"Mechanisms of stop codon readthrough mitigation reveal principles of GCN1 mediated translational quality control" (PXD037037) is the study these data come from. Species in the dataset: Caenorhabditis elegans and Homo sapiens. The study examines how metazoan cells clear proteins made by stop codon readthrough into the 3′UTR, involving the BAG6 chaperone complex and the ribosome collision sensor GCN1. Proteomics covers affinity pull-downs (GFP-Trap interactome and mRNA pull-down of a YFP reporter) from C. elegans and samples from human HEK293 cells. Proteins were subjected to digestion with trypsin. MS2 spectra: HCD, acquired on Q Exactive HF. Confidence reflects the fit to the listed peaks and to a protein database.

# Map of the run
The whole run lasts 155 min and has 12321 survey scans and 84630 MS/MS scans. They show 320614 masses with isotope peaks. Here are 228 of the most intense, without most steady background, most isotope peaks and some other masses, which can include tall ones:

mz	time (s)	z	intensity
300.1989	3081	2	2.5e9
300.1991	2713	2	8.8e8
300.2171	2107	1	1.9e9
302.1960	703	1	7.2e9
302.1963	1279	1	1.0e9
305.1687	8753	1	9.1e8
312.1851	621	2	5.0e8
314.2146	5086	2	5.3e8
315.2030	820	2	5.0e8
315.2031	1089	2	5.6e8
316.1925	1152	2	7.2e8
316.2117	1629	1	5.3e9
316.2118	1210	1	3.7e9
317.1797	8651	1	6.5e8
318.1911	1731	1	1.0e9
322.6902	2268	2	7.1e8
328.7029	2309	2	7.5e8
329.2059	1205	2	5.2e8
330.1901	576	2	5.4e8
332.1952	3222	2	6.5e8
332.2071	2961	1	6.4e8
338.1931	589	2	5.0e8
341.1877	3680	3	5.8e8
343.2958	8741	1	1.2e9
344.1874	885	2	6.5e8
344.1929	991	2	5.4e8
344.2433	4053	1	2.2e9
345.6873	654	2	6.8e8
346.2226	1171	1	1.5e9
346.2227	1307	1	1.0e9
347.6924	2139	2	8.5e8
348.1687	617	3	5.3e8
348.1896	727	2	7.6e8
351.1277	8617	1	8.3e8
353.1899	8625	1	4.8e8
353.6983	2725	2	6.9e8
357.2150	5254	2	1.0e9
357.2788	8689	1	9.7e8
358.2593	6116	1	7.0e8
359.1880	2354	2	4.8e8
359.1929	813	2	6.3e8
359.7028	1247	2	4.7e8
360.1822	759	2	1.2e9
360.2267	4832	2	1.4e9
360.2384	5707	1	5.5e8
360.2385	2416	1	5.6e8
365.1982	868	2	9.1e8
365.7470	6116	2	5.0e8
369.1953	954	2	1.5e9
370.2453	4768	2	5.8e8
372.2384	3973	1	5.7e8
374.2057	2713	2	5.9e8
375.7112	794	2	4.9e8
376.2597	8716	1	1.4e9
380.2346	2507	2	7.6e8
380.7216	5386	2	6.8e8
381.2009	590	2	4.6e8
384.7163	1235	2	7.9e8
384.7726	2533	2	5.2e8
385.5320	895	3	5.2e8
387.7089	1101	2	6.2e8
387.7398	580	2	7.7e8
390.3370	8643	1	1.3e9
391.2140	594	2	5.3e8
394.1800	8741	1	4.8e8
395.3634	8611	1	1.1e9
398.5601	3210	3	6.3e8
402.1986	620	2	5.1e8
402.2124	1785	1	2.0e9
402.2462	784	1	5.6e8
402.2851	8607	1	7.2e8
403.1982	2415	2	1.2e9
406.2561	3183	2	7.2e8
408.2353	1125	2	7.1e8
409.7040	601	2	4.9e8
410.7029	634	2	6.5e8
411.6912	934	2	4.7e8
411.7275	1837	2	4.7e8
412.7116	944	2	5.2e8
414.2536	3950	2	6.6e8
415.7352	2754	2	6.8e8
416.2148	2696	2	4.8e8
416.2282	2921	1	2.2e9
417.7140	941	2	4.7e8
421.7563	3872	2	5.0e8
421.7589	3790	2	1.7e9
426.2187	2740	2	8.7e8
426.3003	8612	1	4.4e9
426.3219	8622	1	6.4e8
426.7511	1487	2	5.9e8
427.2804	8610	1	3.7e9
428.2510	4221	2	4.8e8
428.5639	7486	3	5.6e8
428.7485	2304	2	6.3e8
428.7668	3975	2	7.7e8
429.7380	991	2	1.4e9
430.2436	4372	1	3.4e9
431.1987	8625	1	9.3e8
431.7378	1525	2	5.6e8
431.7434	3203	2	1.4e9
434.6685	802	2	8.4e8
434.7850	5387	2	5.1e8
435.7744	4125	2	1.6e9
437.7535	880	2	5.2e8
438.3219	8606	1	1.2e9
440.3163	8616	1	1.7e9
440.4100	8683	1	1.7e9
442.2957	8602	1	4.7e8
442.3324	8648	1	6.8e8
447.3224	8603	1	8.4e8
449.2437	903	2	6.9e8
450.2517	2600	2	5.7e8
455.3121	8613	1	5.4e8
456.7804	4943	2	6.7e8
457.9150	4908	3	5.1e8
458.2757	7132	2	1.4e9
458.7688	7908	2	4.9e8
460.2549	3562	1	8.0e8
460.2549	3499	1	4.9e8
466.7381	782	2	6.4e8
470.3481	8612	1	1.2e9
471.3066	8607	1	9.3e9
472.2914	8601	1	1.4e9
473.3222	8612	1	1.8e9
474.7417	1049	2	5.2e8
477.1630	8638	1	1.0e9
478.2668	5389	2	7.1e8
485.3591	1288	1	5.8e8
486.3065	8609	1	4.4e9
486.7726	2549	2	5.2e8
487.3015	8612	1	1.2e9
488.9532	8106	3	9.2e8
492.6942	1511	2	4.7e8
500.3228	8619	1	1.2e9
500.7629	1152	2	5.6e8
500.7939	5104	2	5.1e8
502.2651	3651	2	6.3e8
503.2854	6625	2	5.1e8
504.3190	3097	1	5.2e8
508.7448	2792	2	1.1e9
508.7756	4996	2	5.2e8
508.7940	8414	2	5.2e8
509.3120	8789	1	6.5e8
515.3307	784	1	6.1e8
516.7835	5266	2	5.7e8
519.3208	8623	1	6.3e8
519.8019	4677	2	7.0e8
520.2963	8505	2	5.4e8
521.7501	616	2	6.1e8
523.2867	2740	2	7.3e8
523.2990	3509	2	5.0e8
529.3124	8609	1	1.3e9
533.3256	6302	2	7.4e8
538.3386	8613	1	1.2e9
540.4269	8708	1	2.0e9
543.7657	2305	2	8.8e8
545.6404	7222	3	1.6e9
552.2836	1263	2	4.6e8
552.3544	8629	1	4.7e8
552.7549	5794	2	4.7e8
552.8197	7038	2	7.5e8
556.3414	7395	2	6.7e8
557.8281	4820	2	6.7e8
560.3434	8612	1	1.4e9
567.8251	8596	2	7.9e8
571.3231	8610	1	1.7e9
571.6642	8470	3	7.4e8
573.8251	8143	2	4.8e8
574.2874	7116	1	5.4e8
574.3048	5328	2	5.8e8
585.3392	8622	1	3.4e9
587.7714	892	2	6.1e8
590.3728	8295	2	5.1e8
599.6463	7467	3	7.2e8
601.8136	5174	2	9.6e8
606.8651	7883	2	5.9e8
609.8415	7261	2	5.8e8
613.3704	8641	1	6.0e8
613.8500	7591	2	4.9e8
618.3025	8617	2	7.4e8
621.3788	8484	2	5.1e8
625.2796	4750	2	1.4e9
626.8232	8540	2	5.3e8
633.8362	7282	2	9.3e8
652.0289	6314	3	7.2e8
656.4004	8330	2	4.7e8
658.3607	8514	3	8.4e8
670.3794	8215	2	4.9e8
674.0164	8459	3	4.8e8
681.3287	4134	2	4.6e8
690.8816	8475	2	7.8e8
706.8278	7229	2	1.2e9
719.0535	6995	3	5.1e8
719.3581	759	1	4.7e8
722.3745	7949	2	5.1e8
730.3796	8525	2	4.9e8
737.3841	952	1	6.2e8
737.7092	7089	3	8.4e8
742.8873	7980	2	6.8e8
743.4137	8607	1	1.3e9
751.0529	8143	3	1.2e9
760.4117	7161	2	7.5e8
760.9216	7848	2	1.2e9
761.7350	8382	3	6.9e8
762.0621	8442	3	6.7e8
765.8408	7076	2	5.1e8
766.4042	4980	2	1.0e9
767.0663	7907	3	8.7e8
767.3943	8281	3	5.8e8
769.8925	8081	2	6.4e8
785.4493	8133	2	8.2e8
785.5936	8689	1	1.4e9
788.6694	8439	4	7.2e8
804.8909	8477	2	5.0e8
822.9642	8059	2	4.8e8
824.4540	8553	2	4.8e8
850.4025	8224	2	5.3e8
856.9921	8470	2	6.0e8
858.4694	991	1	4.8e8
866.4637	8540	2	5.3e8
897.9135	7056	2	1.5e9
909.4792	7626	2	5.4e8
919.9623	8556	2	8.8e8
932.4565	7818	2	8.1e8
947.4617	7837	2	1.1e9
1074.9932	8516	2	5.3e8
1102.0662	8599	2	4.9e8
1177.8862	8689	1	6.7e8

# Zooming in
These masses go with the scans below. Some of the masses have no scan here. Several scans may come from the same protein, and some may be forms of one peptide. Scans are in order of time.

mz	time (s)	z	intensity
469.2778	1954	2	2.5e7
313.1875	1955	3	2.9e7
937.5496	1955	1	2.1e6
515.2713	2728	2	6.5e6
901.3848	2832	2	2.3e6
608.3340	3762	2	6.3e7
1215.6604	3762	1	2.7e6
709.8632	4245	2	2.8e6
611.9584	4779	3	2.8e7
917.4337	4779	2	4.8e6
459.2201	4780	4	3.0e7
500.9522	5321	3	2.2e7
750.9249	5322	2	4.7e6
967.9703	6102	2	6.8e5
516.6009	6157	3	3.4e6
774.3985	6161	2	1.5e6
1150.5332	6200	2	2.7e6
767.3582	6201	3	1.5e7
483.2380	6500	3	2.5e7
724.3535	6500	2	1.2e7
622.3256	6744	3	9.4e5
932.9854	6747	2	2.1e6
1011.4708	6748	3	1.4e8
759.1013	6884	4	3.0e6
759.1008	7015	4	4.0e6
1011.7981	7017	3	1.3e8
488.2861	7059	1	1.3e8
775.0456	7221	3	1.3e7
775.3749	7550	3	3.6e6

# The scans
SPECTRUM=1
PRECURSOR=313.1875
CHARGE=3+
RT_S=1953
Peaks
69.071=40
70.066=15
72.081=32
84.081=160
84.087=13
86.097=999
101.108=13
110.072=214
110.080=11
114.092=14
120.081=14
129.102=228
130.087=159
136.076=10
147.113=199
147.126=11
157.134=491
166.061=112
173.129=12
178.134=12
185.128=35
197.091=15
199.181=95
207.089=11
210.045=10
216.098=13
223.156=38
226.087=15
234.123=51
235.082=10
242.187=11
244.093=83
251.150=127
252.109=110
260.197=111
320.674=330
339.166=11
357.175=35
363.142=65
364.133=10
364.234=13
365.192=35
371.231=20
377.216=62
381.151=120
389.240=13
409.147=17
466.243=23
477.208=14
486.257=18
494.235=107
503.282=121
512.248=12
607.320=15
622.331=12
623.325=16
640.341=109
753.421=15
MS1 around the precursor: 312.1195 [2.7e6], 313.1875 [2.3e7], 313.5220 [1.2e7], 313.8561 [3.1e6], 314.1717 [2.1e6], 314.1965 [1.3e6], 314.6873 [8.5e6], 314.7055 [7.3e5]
Possible peptides:
1. AIIHNELK (confidence 99%)
From: Serine protease K12H4.7 (C26B9.5, Q18198)
Interpreted peaks:
147.113 → y1 +K
260.197 → y2 +L
389.240 → y3 +E
503.282 → y4 +N
640.341 → y5 +H
320.674 → y5^2
753.421 → y6 +I
377.216 → y6^2
185.128 → b2 +AI
129.102 → y1-H2O
130.087 → y1-NH3
242.187 → y2-H2O
371.231 → y3-H2O
486.257 → y4-NH3
622.331 → y5-H2O
157.134 → a2
216.098 → internal-NE-CO
223.156 → internal-IH-CO
244.093 → internal-NE
251.150 → internal-IH
252.109 → internal-HN
339.166 → internal-NEL-H2O
357.175 → internal-NEL
363.142 → internal-HNE-H2O
364.234 → internal-IIH
365.192 → internal-IHN
381.151 → internal-HNE
494.235 → internal-IHNE
84.081 → immonium K-NH3
86.097 → immonium L/I
101.108 → immonium K
110.072 → immonium H

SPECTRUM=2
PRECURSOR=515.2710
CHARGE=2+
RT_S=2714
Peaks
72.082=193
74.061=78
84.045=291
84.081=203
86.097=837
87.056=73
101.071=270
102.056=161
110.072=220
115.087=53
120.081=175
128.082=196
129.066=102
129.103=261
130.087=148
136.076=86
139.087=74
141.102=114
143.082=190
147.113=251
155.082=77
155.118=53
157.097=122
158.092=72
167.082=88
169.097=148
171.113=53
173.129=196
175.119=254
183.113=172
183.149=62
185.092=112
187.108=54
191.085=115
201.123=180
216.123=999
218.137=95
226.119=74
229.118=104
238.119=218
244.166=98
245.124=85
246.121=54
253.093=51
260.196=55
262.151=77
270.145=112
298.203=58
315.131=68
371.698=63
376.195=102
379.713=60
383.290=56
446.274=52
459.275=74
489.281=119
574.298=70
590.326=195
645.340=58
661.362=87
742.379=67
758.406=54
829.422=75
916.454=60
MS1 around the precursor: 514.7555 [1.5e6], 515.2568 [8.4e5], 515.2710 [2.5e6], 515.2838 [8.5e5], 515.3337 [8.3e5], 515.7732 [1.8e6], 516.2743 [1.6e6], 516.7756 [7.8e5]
Possible peptides: unidentified

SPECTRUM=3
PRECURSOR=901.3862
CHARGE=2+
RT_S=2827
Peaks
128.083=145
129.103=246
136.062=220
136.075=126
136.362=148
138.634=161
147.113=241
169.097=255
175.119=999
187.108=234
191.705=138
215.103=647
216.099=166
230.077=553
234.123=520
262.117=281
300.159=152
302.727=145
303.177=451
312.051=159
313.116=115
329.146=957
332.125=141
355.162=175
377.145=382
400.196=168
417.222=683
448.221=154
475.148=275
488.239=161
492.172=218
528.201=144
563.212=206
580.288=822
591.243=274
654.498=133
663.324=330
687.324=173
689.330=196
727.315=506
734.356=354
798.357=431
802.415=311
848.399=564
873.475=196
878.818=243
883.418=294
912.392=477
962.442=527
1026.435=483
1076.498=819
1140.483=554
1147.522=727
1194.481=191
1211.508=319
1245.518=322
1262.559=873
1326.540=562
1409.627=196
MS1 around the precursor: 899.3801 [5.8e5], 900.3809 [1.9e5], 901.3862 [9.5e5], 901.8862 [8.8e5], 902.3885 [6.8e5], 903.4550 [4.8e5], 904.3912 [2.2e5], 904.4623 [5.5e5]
Possible peptides:
1. VDNFDANNNAM(+15.99)YNQR (confidence 99%)
From: Serine protease K12H4.7 (C26B9.5, Q18198)
Interpreted peaks:
175.119 → y1 +R
303.177 → y2 +Q
417.222 → y3 +N
580.288 → y4 +Y
727.315 → y5 +M(+15.99)
798.357 → y6 +A
912.392 → y7 +N
1026.435 → y8 +N
1140.483 → y9 +N
1211.508 → y10 +A
1326.540 → y11 +D
215.103 → b2 +VD
329.146 → b3 +N
591.243 → b5 +FD
400.196 → y3-NH3
663.324 → y5-CH4SO
734.356 → y6-CH4SO
848.399 → y7-CH4SO
962.442 → y8-CH4SO
1147.522 → y10-CH4SO
1194.481 → y10-NH3
1409.627 → y12-CH4SO
187.108 → a2
230.077 → internal-DN
234.123 → internal-NF-CO
262.117 → internal-NF
377.145 → internal-DNF
492.172 → internal-DNFD
136.075 → immonium Y

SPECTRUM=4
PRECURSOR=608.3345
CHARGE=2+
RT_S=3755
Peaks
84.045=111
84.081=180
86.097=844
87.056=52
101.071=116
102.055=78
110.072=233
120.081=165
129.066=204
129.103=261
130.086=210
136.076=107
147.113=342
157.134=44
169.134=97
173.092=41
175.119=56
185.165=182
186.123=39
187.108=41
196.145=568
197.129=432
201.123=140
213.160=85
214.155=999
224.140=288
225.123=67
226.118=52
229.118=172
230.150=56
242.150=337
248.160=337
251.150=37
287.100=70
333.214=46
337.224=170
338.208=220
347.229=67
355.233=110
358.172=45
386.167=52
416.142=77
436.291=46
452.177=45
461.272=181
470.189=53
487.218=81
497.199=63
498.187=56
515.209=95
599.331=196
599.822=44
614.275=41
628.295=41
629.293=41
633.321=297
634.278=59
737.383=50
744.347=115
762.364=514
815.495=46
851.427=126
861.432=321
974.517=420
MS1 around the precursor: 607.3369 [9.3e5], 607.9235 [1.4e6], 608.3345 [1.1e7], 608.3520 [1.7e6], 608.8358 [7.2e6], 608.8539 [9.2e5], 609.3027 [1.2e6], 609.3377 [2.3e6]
Possible peptides:
1. QILVEGDNVTK (confidence 99%)
From: peptidylprolyl isomerase (FKBP-2, Q27462)
Interpreted peaks:
147.113 → y1 +K
248.160 → y2 +T
347.229 → y3 +V
461.272 → y4 +N
633.321 → y6 +GD
762.364 → y7 +E
861.432 → y8 +V
974.517 → y9 +L
242.150 → b2 +QI
355.233 → b3 +L
129.103 → y1-H2O
130.086 → y1-NH3
230.150 → y2-H2O
744.347 → y7-H2O
224.140 → b2-H2O
225.123 → b2-NH3
337.224 → b3-H2O
338.208 → b3-NH3
436.291 → b4-H2O
737.383 → b7-H2O
851.427 → b8-H2O
101.071 → a1
214.155 → a2
599.331 → parent-H2O^2
599.822 → parent-NH3^2
185.165 → internal-LV-CO
201.123 → internal-VT
213.160 → internal-LV
229.118 → internal-VE
287.100 → internal-GDN
386.167 → internal-GDNV
416.142 → internal-EGDN
84.045 → immonium E-H2O
84.081 → immonium K-NH3
86.097 → immonium L/I
87.056 → immonium N
102.055 → immonium E

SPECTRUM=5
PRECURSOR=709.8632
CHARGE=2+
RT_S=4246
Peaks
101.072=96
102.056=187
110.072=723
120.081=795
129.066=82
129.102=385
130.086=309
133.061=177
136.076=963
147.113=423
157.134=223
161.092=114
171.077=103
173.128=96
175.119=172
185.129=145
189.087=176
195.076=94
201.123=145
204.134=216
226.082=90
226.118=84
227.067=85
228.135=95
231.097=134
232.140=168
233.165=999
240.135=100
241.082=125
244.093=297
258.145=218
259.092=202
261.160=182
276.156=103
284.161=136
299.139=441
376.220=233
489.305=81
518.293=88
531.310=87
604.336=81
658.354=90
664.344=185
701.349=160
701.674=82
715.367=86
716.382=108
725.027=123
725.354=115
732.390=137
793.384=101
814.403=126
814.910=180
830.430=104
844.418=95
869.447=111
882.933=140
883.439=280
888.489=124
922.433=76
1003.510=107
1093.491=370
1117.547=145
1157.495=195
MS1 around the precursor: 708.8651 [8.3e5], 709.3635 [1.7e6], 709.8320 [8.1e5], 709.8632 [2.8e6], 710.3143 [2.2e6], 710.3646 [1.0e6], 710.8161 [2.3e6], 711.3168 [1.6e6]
Possible peptides:
1. TSLNDGVQDITQK (confidence 99%)
From: Protein containing ALS2cr12 (ALS2CR12) signature (pals-39, B6EU64)
Interpreted peaks:
147.113 → y1 +K
376.220 → y3 +TQ
489.305 → y4 +I
604.336 → y5 +D
732.390 → y6 +Q
888.489 → y8 +GV
1003.510 → y9 +D
1117.547 → y10 +N
189.087 → b2 +TS
129.102 → y1-H2O
130.086 → y1-NH3
258.145 → y2-NH3
715.367 → y6-NH3
171.077 → b2-H2O
284.161 → b3-H2O
161.092 → a2
701.349 → parent-NH3^2
101.072 → immonium Q
Another precursor seems to contribute: YYGNEEFEVNR, 2+, precursor 710.31. Ions: y1 175.119, y5 664.344, y6 793.384, y7 922.433, y9 1093.491

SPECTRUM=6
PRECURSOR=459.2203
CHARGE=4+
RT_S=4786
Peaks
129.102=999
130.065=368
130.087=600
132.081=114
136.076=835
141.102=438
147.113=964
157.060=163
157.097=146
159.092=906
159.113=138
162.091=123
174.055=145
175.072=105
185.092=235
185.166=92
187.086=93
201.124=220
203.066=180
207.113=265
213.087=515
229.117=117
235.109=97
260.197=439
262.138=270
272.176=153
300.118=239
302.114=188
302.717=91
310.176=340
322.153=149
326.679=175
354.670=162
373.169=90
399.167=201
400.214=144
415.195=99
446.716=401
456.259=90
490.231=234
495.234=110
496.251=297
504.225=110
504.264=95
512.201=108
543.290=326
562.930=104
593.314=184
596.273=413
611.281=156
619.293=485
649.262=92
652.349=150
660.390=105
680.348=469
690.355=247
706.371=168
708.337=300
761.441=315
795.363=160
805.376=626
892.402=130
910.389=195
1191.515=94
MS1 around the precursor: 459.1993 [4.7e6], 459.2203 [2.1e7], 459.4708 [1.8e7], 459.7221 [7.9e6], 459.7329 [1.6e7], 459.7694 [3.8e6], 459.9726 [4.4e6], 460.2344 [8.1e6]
Possible peptides:
1. FSDALRHPDSPDWYK (confidence 99%)
From: Cytochrome oxidase c subunit VIb (cox-6b, Q9BL34)
Interpreted peaks:
147.113 → y1 +K
310.176 → y2 +Y
496.251 → y3 +W
611.281 → y4 +D
708.337 → y5 +P
354.670 → y5^2
795.363 → y6 +S
910.389 → y7 +D
504.225 → y8^2 +P
562.930 → y14^3
235.109 → b2 +FS
690.355 → b6
129.102 → y1-H2O
130.087 → y1-NH3
207.113 → a2
300.118 → internal-PDS
399.167 → internal-PDW
456.259 → internal-DALR
512.201 → internal-PDSPD
136.076 → immonium Y
159.092 → immonium W

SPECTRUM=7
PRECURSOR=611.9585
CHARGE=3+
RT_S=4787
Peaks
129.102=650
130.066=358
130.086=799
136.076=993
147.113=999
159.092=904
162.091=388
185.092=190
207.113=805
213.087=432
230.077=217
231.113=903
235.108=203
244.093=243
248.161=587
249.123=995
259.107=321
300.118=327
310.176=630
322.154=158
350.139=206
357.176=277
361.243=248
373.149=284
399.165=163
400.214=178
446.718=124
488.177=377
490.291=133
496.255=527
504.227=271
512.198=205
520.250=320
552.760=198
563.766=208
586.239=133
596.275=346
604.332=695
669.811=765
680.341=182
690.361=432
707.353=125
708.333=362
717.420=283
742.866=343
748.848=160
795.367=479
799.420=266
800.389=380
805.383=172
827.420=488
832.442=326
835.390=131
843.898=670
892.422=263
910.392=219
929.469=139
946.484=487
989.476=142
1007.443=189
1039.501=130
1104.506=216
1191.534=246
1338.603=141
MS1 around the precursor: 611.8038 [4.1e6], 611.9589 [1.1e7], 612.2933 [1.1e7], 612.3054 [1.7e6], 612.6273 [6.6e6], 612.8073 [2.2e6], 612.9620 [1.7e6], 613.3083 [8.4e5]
Same neutral mass as scan 6, at another charge and at about the same time. Shared peaks include scan 6's b6, y1, y2, y3, y5, y6, y7 and y8^2.
Possible peptides:
1. FSDALRHPDSPDWYK (confidence 99%)
From: Cytochrome oxidase c subunit VIb (cox-6b, Q9BL34)
Interpreted peaks:
147.113 → y1 +K
310.176 → y2 +Y
496.255 → y3 +W
708.333 → y5 +PD
795.367 → y6 +S
910.392 → y7 +D
1007.443 → y8 +P
504.227 → y8^2
707.353 → y11^2 +LRH
742.866 → y12^2 +A
800.389 → y13^2 +D
843.898 → y14^2 +S
235.108 → b2 +FS
350.139 → b3 +D
690.361 → b6 +ALR
827.420 → b7 +H
1039.501 → b9 +PD
520.250 → b9^2
563.766 → b10^2 +S
1338.603 → b12 +PD
669.811 → b12^2
129.102 → y1-H2O
130.086 → y1-NH3
835.390 → y14-NH3^2
207.113 → a2
799.420 → a7
185.092 → internal-SP
213.087 → internal-PD
300.118 → internal-PDS
399.165 → internal-PDW
512.198 → internal-PDSPD
136.076 → immonium Y
159.092 → immonium W
Another precursor seems to contribute: EFNDINEITK, 2+, precursor 611.80. Ions: y2 248.161, y3 361.243, y4 490.291, y5 604.332, y7 832.442, y8 946.484

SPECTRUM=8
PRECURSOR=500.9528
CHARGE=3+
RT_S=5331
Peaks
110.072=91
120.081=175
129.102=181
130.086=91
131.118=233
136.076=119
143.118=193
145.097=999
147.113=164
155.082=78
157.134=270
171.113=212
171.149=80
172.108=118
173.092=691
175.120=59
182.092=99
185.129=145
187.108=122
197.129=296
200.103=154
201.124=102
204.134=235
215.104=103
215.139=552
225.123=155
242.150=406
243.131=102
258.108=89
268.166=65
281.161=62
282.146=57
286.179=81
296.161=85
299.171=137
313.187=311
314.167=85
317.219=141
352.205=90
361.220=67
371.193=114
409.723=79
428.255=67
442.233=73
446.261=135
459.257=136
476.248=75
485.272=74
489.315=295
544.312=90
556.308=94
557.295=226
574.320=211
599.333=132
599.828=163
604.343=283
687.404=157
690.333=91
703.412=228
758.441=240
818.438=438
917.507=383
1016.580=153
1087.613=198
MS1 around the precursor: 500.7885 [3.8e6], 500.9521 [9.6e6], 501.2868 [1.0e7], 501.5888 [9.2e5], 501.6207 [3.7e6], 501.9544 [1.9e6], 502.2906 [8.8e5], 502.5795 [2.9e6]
Possible peptides:
1. TALQAVVDVDSVRK (confidence 99%)
From: ABC transporter domain-containing protein (abcf-2, G5EFG4)
Interpreted peaks:
147.113 → y1 +K
489.315 → y4 +SVR
604.343 → y5 +D
703.412 → y6 +V
352.205 → y6^2
818.438 → y7 +D
409.723 → y7^2
917.507 → y8 +V
459.257 → y8^2
1016.580 → y9 +V
1087.613 → y10 +A
544.312 → y10^2
173.092 → b2 +TA
286.179 → b3 +L
485.272 → b5 +QA
129.102 → y1-H2O
130.086 → y1-NH3
599.333 → y11-H2O^2
599.828 → y11-NH3^2
155.082 → b2-H2O
268.166 → b3-H2O
145.097 → a2
143.118 → internal-AV-CO
157.134 → internal-AL-CO
171.113 → internal-AV
172.108 → internal-QA-CO
185.129 → internal-AL
187.108 → internal-SV
200.103 → internal-QA
215.104 → internal-VD
242.150 → internal-LQ
299.171 → internal-QAV
313.187 → internal-ALQ

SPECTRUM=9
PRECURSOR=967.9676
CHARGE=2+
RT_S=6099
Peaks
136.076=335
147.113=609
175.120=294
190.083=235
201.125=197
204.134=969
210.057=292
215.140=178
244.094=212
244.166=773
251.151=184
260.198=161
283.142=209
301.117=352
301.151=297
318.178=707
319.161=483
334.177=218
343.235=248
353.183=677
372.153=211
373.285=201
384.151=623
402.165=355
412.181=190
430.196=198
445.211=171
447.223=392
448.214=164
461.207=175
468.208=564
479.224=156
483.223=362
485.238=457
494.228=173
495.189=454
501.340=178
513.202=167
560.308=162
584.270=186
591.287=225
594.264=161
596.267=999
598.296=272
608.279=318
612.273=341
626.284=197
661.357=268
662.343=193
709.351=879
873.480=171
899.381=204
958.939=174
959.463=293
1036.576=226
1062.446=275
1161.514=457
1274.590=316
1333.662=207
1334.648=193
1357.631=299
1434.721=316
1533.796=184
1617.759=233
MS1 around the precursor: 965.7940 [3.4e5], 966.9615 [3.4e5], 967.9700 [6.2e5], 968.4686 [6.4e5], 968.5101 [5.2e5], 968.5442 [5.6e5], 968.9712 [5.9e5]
Possible peptides:
1. N(+0.98)GQTVTC(+57.02)HYVLTLENGK (confidence 98%)
From: peptidylprolyl isomerase (FKBP-2, Q27462)
Interpreted peaks:
147.113 → y1 +K
204.134 → y2 +G
318.178 → y3 +N
447.223 → y4 +E
560.308 → y5 +L
661.357 → y6 +T
1036.576 → y9 +YVL
1333.662 → y11 +C(+57.02)H
1434.721 → y12 +T
1533.796 → y13 +V
301.117 → b3 +N(+0.98)GQ
402.165 → b4 +T
899.381 → b8
1062.446 → b9 +Y
1161.514 → b10 +V
1274.590 → b11 +L
1617.759 → b14 +TLE
301.151 → y3-NH3
430.196 → y4-NH3
709.351 → y12-NH3^2
384.151 → b4-H2O
483.223 → b5-H2O
584.270 → b6-H2O
1357.631 → b12-H2O
959.463 → parent-NH3^2
201.125 → internal-TV
215.140 → internal-LT
244.094 → internal-EN
136.076 → immonium Y

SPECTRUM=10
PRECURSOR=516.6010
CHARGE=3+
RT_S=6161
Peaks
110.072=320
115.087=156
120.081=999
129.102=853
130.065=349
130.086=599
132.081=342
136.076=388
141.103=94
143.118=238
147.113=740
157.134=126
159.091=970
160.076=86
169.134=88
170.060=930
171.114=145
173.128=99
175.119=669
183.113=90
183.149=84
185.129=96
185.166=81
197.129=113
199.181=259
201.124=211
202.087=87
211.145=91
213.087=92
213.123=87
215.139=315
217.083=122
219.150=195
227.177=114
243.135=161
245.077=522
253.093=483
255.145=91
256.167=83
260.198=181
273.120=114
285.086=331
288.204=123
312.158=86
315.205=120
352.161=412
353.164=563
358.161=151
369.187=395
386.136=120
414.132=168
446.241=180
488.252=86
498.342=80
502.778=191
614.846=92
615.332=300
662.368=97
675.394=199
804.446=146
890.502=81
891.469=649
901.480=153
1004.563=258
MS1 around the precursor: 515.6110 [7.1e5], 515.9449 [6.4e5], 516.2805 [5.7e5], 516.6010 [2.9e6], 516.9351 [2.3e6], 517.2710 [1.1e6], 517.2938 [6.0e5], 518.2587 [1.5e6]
Possible peptides:
1. WDELLSEGRFPAK (confidence 99%)
From: Cytochrome oxidase c subunit VIb (cox-6b, Q9BL34)
Interpreted peaks:
147.113 → y1 +K
315.205 → y3 +PA
675.394 → y6 +GRF
804.446 → y7 +E
891.469 → y8 +S
446.241 → y8^2
1004.563 → y9 +L
502.778 → y9^2
129.102 → y1-H2O
130.086 → y1-NH3
201.124 → y2-NH3
614.846 → y11-H2O^2
615.332 → y11-NH3^2
358.161 → internal-DEL
120.081 → immonium F
159.091 → immonium W

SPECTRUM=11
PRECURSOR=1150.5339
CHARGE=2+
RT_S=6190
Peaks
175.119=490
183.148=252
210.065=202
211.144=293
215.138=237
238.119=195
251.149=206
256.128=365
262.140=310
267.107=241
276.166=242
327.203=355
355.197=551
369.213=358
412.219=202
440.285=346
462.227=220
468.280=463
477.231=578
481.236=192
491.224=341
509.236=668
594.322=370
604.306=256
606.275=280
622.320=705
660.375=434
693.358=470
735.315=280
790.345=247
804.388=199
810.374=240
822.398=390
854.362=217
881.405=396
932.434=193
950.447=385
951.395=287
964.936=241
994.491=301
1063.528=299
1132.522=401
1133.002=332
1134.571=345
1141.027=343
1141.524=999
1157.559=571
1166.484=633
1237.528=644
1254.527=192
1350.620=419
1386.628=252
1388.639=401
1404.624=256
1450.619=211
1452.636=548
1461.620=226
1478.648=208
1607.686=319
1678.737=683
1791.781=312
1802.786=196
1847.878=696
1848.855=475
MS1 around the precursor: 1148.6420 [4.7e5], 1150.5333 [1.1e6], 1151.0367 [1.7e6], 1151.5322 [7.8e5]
Possible peptides:
1. ELEHLAEQLASQTDEESQDK (confidence 99%)
From: ABC transporter domain-containing protein (abcf-2, G5EFG4)
Interpreted peaks:
262.140 → y2 +DK
477.231 → y4 +SQ
606.275 → y5 +E
735.315 → y6 +E
951.395 → y8 +TD
1166.484 → y10 +SQ
1237.528 → y11 +A
1350.620 → y12 +L
1478.648 → y13 +Q
1607.686 → y14 +E
1678.737 → y15 +A
964.936 → y17^2 +HL
509.236 → b4
622.320 → b5 +L
693.358 → b6 +A
822.398 → b7 +E
950.447 → b8 +Q
1063.528 → b9 +L
1134.571 → b10 +A
1461.620 → y13-NH3
491.224 → b4-H2O
604.306 → b5-H2O
804.388 → b7-H2O
932.434 → b8-H2O
215.138 → a2
594.322 → a5
1141.524 → parent-H2O^2
251.149 → internal-HL
267.107 → internal-EH

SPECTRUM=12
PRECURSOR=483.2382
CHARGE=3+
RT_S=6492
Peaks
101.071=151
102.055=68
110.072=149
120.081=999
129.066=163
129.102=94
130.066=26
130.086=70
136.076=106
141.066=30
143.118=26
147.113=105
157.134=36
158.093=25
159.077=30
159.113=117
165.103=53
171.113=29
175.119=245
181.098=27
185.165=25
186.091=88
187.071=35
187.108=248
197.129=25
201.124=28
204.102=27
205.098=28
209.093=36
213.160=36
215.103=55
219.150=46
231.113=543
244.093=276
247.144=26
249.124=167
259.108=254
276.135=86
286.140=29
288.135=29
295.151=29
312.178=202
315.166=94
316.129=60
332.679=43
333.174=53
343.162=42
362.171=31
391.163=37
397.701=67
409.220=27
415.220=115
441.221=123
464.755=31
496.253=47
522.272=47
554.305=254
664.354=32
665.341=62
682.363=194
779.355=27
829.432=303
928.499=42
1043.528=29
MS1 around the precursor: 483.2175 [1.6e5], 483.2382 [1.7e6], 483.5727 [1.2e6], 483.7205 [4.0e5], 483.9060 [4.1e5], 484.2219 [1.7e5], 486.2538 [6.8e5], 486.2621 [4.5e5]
Possible peptides:
1. EFGADVFQLEHR (confidence 99%)
From: Serine protease K12H4.7 (C26B9.5, Q18198)
Interpreted peaks:
175.119 → y1 +R
312.178 → y2 +H
441.221 → y3 +E
554.305 → y4 +L
682.363 → y5 +Q
829.432 → y6 +F
415.220 → y6^2
928.499 → y7 +V
464.755 → y7^2
1043.528 → y8 +D
522.272 → y8^2
158.093 → y1-NH3
295.151 → y2-NH3
664.354 → y5-H2O
665.341 → y5-NH3
332.679 → y5-H2O^2
333.174 → y5-NH3^2
259.108 → b2-H2O
316.129 → b3-H2O
102.055 → a1
249.124 → a2
129.066 → internal-GA
159.077 → internal-AD-CO
187.071 → internal-AD
187.108 → internal-DV-CO
205.098 → internal-FG
215.103 → internal-DV
219.150 → internal-VF-CO
244.093 → internal-GAD
247.144 → internal-VF
276.135 → internal-FQ
286.140 → internal-ADV
343.162 → internal-GADV
362.171 → internal-DVF
391.163 → internal-FGAD
101.071 → immonium Q
110.072 → immonium H
120.081 → immonium F

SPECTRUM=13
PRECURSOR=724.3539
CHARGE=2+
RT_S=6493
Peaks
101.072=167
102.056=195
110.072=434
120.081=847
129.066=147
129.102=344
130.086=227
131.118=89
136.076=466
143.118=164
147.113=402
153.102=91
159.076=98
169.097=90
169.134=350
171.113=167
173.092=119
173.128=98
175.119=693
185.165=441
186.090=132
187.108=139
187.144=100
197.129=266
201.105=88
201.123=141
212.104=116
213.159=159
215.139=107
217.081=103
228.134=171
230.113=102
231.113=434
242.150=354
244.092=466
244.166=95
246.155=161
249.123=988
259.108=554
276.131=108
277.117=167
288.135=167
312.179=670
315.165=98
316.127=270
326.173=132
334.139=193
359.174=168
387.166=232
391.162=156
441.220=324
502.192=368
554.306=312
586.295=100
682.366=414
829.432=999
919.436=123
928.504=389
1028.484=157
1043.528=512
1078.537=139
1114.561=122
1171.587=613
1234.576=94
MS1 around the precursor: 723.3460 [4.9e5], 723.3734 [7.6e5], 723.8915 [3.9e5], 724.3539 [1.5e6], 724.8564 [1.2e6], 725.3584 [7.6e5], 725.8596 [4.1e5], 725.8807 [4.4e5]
The same neutral mass as scan 12, in a different charge state and at about the same time. Recurring here: scan 12's y1, y2, y3, y4, y5, y6, y7 and y8.
Possible peptides:
1. EFGADVFQLEHR (confidence 99%)
From: Serine protease K12H4.7 (C26B9.5, Q18198)
Interpreted peaks:
175.119 → y1 +R
312.179 → y2 +H
441.220 → y3 +E
554.306 → y4 +L
682.366 → y5 +Q
829.432 → y6 +F
928.504 → y7 +V
1043.528 → y8 +D
1114.561 → y9 +A
1171.587 → y10 +G
586.295 → y10^2
277.117 → b2 +EF
334.139 → b3 +G
259.108 → b2-H2O
316.127 → b3-H2O
387.166 → b4-H2O
502.192 → b5-H2O
102.056 → a1
249.123 → a2
129.066 → internal-GA
242.150 → internal-QL
244.092 → internal-GAD
391.162 → internal-FGAD
101.072 → immonium Q
110.072 → immonium H
120.081 → immonium F

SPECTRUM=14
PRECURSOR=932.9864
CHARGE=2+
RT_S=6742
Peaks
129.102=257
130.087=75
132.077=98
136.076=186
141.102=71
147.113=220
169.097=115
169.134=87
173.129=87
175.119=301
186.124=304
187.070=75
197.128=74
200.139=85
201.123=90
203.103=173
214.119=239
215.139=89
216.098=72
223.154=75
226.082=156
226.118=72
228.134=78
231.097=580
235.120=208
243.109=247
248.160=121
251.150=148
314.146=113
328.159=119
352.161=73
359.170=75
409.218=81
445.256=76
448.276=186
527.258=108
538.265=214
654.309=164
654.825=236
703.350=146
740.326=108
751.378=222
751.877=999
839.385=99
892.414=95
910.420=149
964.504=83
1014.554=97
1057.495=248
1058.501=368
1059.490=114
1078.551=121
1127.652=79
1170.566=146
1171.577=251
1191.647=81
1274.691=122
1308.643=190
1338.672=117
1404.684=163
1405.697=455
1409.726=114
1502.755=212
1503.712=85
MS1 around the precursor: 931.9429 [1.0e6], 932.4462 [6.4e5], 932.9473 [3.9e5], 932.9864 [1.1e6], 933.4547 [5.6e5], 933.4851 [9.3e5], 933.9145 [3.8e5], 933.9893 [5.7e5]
Possible peptides:
1. NVNQAFLNM(+15.99)QQLSLTK (confidence 99%)
From: Serine protease K12H4.7 (C26B9.5, Q18198)
Interpreted peaks:
147.113 → y1 +K
248.160 → y2 +T
448.276 → y4 +SL
964.504 → y8
1078.551 → y9 +N
1191.647 → y10 +L
1409.726 → y12 +AF
214.119 → b2 +NV
328.159 → b3 +N
527.258 → b5 +QA
129.102 → y1-H2O
130.087 → y1-NH3
1014.554 → y9-CH4SO
186.124 → a2
Another precursor seems to contribute: TEMPPHLFAVSDEAYR, 2+, precursor 931.94. Ions: y1 175.119, b2 231.097, y3 409.218, y4 538.265, y6 740.326, y7 839.385, y8 910.420, y9 1057.495, y12 1404.684

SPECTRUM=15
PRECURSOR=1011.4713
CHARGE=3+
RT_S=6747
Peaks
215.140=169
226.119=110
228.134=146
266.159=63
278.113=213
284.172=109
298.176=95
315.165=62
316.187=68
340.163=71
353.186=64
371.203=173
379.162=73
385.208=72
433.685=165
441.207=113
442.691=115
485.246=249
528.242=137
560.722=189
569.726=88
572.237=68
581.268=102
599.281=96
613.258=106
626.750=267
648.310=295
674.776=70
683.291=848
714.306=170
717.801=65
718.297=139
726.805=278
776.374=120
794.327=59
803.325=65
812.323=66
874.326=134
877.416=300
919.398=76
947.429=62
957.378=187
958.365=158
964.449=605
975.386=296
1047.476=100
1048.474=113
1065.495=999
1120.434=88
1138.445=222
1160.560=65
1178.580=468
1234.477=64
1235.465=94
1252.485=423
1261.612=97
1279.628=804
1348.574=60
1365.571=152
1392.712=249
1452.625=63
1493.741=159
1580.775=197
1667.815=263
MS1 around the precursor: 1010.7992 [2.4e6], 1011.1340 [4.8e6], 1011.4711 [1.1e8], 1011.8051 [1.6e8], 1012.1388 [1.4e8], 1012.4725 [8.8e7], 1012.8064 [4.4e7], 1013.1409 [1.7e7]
Possible peptides:
1. PTQNSADC(+57.02)TYNLSSTLTLTSTQYNSHK (confidence 45%)
2. TPQNSADC(+57.02)TYNLSSTLTLTSTQYNSHK (confidence 30%)
3. anything else (confidence 25%)
The peaks leave doubt about the order of one residue pair.
Interpreted peaks (best match):
284.172 → y2 +HK
371.203 → y3 +S
485.246 → y4 +N
648.310 → y5 +Y
776.374 → y6 +Q
877.416 → y7 +T
964.449 → y8 +S
1065.495 → y9 +T
1178.580 → y10 +L
1279.628 → y11 +T
1392.712 → y12 +L
1580.775 → y14 +ST
1667.815 → y15 +S
441.207 → b4
528.242 → b5 +S
599.281 → b6 +A
714.306 → b7 +D
874.326 → b8 +C(+57.02)
975.386 → b9 +T
1138.445 → b10 +Y
1252.485 → b11 +N
1365.571 → b12 +L
266.159 → y2-H2O
947.429 → y8-NH3
1047.476 → y9-H2O
1048.474 → y9-NH3
1160.560 → y10-H2O
1261.612 → y11-H2O
581.268 → b6-H2O
957.378 → b9-H2O
958.365 → b9-NH3
1120.434 → b10-H2O
1234.477 → b11-H2O
1235.465 → b11-NH3
215.140 → internal-TL
228.134 → internal-NL
278.113 → internal-YN
298.176 → internal-TLT-H2O
315.165 → internal-NLS
316.187 → internal-TLT
379.162 → internal-TYN

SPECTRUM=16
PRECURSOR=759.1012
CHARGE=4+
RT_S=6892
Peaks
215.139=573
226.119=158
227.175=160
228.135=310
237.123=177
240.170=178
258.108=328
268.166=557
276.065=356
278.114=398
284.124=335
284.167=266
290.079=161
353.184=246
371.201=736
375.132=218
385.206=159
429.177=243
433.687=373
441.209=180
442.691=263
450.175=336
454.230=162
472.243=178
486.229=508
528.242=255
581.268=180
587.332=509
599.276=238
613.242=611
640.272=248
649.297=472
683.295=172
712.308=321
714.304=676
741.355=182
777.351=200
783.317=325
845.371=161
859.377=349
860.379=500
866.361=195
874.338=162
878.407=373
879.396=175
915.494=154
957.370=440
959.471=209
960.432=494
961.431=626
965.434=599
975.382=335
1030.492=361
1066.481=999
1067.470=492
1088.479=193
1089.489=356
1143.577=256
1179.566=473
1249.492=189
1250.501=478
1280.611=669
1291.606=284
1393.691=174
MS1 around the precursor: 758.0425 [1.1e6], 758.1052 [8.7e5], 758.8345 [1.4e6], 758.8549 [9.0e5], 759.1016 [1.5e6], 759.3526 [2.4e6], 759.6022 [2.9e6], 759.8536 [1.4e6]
Possible peptides:
1. TPQNSADC(+57.02)TYNLSSTLTLTSTQYN(+0.98)SHK (confidence 98%)
Interpreted peaks:
284.167 → y2 +HK
371.201 → y3 +S
486.229 → y4 +N(+0.98)
649.297 → y5 +Y
777.351 → y6 +Q
878.407 → y7 +T
965.434 → y8 +S
1066.481 → y9 +T
1179.566 → y10 +L
1280.611 → y11 +T
1393.691 → y12 +L
441.209 → b4
528.242 → b5 +S
599.276 → b6 +A
714.304 → b7 +D
874.338 → b8 +C(+57.02)
975.382 → b9 +T
860.379 → y7-H2O
581.268 → b6-H2O
957.370 → b9-H2O

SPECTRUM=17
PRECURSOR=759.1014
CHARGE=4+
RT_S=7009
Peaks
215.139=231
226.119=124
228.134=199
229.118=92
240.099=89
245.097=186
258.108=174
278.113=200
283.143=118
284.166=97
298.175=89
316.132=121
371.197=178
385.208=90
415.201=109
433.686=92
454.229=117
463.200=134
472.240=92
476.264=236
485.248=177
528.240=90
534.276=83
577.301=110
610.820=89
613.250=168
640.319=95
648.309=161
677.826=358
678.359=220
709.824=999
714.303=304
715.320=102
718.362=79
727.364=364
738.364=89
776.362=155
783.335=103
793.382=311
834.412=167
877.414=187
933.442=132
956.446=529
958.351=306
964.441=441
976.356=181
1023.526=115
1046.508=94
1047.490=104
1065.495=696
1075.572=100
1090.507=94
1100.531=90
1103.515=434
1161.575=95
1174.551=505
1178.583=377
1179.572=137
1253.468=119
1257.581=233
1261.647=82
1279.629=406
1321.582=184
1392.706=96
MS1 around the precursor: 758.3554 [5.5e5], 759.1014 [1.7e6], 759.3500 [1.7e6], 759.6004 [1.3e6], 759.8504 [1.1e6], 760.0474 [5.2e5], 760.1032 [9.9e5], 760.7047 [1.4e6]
Same precursor as scan 16, but 2 min later. A modification may sit on another residue here, which would move the fragments between the two sites. Recurring here: scan 16's b5, b7, y2 and y3.
Possible peptides:
1. TPQNSADC(+57.02)TYN(+0.98)LSSTLTLTSTQYNSHK (confidence 85%)
2. TPQN(+0.98)SADC(+57.02)TYNLSSTLTLTSTQYNSHK (confidence 5%)
The fragments leave the site open.
Interpreted peaks (best match):
284.166 → y2 +HK
371.197 → y3 +S
485.248 → y4 +N
648.309 → y5 +Y
776.362 → y6 +Q
877.414 → y7 +T
964.441 → y8 +S
1065.495 → y9 +T
1178.583 → y10 +L
1279.629 → y11 +T
640.319 → y11^2
1392.706 → y12 +L
834.412 → y15^2 +SST
528.240 → b5
714.303 → b7 +AD
1253.468 → b11
1047.490 → y9-H2O
738.364 → y13-H2O^2
958.351 → b9-NH3

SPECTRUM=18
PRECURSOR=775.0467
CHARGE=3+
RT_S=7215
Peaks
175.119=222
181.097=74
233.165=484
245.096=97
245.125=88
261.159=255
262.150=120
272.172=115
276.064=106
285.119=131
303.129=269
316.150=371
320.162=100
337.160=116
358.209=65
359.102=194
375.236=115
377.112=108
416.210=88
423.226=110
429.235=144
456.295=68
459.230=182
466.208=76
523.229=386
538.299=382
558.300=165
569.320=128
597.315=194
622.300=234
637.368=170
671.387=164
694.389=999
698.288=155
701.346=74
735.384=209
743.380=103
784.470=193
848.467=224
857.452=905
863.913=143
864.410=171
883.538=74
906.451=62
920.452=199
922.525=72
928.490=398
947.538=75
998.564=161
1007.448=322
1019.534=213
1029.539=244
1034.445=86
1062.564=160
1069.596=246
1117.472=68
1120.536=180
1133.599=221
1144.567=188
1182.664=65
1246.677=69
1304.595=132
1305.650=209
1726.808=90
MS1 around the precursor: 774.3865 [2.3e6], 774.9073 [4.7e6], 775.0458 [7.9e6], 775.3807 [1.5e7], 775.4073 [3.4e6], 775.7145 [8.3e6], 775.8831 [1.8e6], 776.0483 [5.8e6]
Possible peptides:
1. LFAQHPPEVC(+57.02)DTAYGVYLSR (confidence 99%)
From: Ig-like domain-containing protein (igcm-3, Q22096)
Interpreted peaks:
175.119 → y1 +R
262.150 → y2 +S
375.236 → y3 +L
538.299 → y4 +Y
637.368 → y5 +V
694.389 → y6 +G
857.452 → y7 +Y
429.235 → y7^2
928.490 → y8 +A
1029.539 → y9 +T
1144.567 → y10 +D
1304.595 → y11 +C(+57.02)
1726.808 → y15
863.913 → y15^2
261.159 → b2 +LF
597.315 → b5 +AQH
1019.534 → b9
245.125 → y2-NH3
358.209 → y3-NH3
233.165 → a2
569.320 → a5
276.064 → internal-C(+57.02)D
320.162 → internal-YGV
337.160 → internal-AQH
359.102 → internal-C(+57.02)DT-H2O
377.112 → internal-C(+57.02)DT
423.226 → internal-PPEV
864.410 → y15^2 iso1
Another precursor seems to contribute: SSQIADVLLVGGM(+15.99)SR, 2+, precursor 774.91. Ions: b3 303.129, y4 466.208, y5 523.229, y6 622.300, b7 701.346, y7 735.384, y8 848.467, y9 947.538, y10 1062.564, y11 1133.599, y12 1246.677

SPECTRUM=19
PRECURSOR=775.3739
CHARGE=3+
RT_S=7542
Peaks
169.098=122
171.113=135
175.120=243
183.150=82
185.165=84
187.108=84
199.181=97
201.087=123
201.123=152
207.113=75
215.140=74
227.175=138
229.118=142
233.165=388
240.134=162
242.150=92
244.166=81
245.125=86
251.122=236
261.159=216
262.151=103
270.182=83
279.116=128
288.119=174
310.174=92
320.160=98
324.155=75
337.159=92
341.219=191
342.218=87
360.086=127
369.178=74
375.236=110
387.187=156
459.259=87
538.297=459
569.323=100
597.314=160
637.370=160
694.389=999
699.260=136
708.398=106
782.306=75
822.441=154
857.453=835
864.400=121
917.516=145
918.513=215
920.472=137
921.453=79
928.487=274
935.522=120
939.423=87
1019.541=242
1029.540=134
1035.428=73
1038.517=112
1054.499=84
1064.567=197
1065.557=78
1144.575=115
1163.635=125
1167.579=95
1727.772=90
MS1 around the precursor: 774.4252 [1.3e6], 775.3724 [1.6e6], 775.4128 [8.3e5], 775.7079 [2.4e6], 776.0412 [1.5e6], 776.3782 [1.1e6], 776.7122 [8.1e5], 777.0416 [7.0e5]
Possible peptides:
1. LFAQHPPEVC(+57.02)DTAYGVYLSR picked at isotope +1 (confidence 25%)
2. anything else (confidence 75%)
From: Ig-like domain-containing protein (igcm-3, Q22096), if the peptide is right
Interpreted peaks:
175.120 → y1 +R
262.151 → y2 +S
375.236 → y3 +L
538.297 → y4 +Y
637.370 → y5 +V
694.389 → y6 +G
857.453 → y7 +Y
928.487 → y8 +A
1029.540 → y9 +T
1144.575 → y10 +D
261.159 → b2 +LF
597.314 → b5 +AQH
920.472 → b8 +PPE
1019.541 → b9 +V
245.125 → y2-NH3
233.165 → a2
569.323 → a5
201.123 → internal-LS
229.118 → internal-EV
288.119 → internal-DTA
320.160 → internal-YGV
324.155 → internal-PPE

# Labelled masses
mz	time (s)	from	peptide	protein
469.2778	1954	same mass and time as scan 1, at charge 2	AIIHNELK	C26B9.5
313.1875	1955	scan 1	AIIHNELK	C26B9.5
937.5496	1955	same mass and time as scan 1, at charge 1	AIIHNELK	C26B9.5
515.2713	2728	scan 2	unknown	-
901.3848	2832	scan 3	VDNFDANNNAM(+15.99)YNQR	C26B9.5
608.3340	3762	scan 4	QILVEGDNVTK	FKBP-2
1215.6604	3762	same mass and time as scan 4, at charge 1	QILVEGDNVTK	FKBP-2
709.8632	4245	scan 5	TSLNDGVQDITQK	pals-39
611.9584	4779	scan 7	FSDALRHPDSPDWYK	cox-6b
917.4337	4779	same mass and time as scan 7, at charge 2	FSDALRHPDSPDWYK	cox-6b
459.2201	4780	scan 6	FSDALRHPDSPDWYK	cox-6b
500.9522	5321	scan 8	TALQAVVDVDSVRK	abcf-2
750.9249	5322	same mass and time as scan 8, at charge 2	TALQAVVDVDSVRK	abcf-2
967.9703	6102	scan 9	N(+0.98)GQTVTC(+57.02)HYVLTLENGK	FKBP-2
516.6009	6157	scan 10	WDELLSEGRFPAK	cox-6b
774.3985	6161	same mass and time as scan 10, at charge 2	WDELLSEGRFPAK	cox-6b
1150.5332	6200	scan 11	ELEHLAEQLASQTDEESQDK	abcf-2
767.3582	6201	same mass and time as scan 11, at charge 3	ELEHLAEQLASQTDEESQDK	abcf-2
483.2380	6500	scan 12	EFGADVFQLEHR	C26B9.5
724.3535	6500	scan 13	EFGADVFQLEHR	C26B9.5
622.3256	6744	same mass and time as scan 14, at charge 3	NVNQAFLNM(+15.99)QQLSLTK	C26B9.5
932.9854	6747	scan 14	NVNQAFLNM(+15.99)QQLSLTK	C26B9.5
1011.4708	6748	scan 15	PTQNSADC(+57.02)TYNLSSTLTLTSTQYNSHK (only a guess)	-
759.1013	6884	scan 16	TPQNSADC(+57.02)TYNLSSTLTLTSTQYN(+0.98)SHK	-
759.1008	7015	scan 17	TPQNSADC(+57.02)TYN(+0.98)LSSTLTLTSTQYNSHK (site uncertain)	-
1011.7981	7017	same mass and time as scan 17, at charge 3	TPQNSADC(+57.02)TYN(+0.98)LSSTLTLTSTQYNSHK (site uncertain)	-
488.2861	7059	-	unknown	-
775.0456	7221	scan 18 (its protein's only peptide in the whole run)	LFAQHPPEVC(+57.02)DTAYGVYLSR	igcm-3 (rests on one peptide)
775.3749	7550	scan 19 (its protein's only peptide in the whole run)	LFAQHPPEVC(+57.02)DTAYGVYLSR picked at isotope +1 (only a guess)	igcm-3, if the peptide is right (rests on one peptide)

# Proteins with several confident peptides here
- Scans 1, 3, 12, 13 and 14: 4 peptides of Serine protease K12H4.7 (C26B9.5, Q18198). These scans cover residues 65-79, 121-132, 238-253 and 503-510 of its 516 residues.
- Scans 4 and 9: 2 peptides of peptidylprolyl isomerase (FKBP-2, Q27462). These scans cover residues 6-16 and 19-35 of its 108 residues.
- Scans 6, 7 and 10: 2 peptides of Cytochrome oxidase c subunit VIb (cox-6b, Q9BL34). These scans cover residues 22-36 and 106-118 of its 121 residues.
- Scans 8 and 11: 2 peptides of ABC transporter domain-containing protein (abcf-2, G5EFG4). These scans cover residues 153-186 of its 622 residues.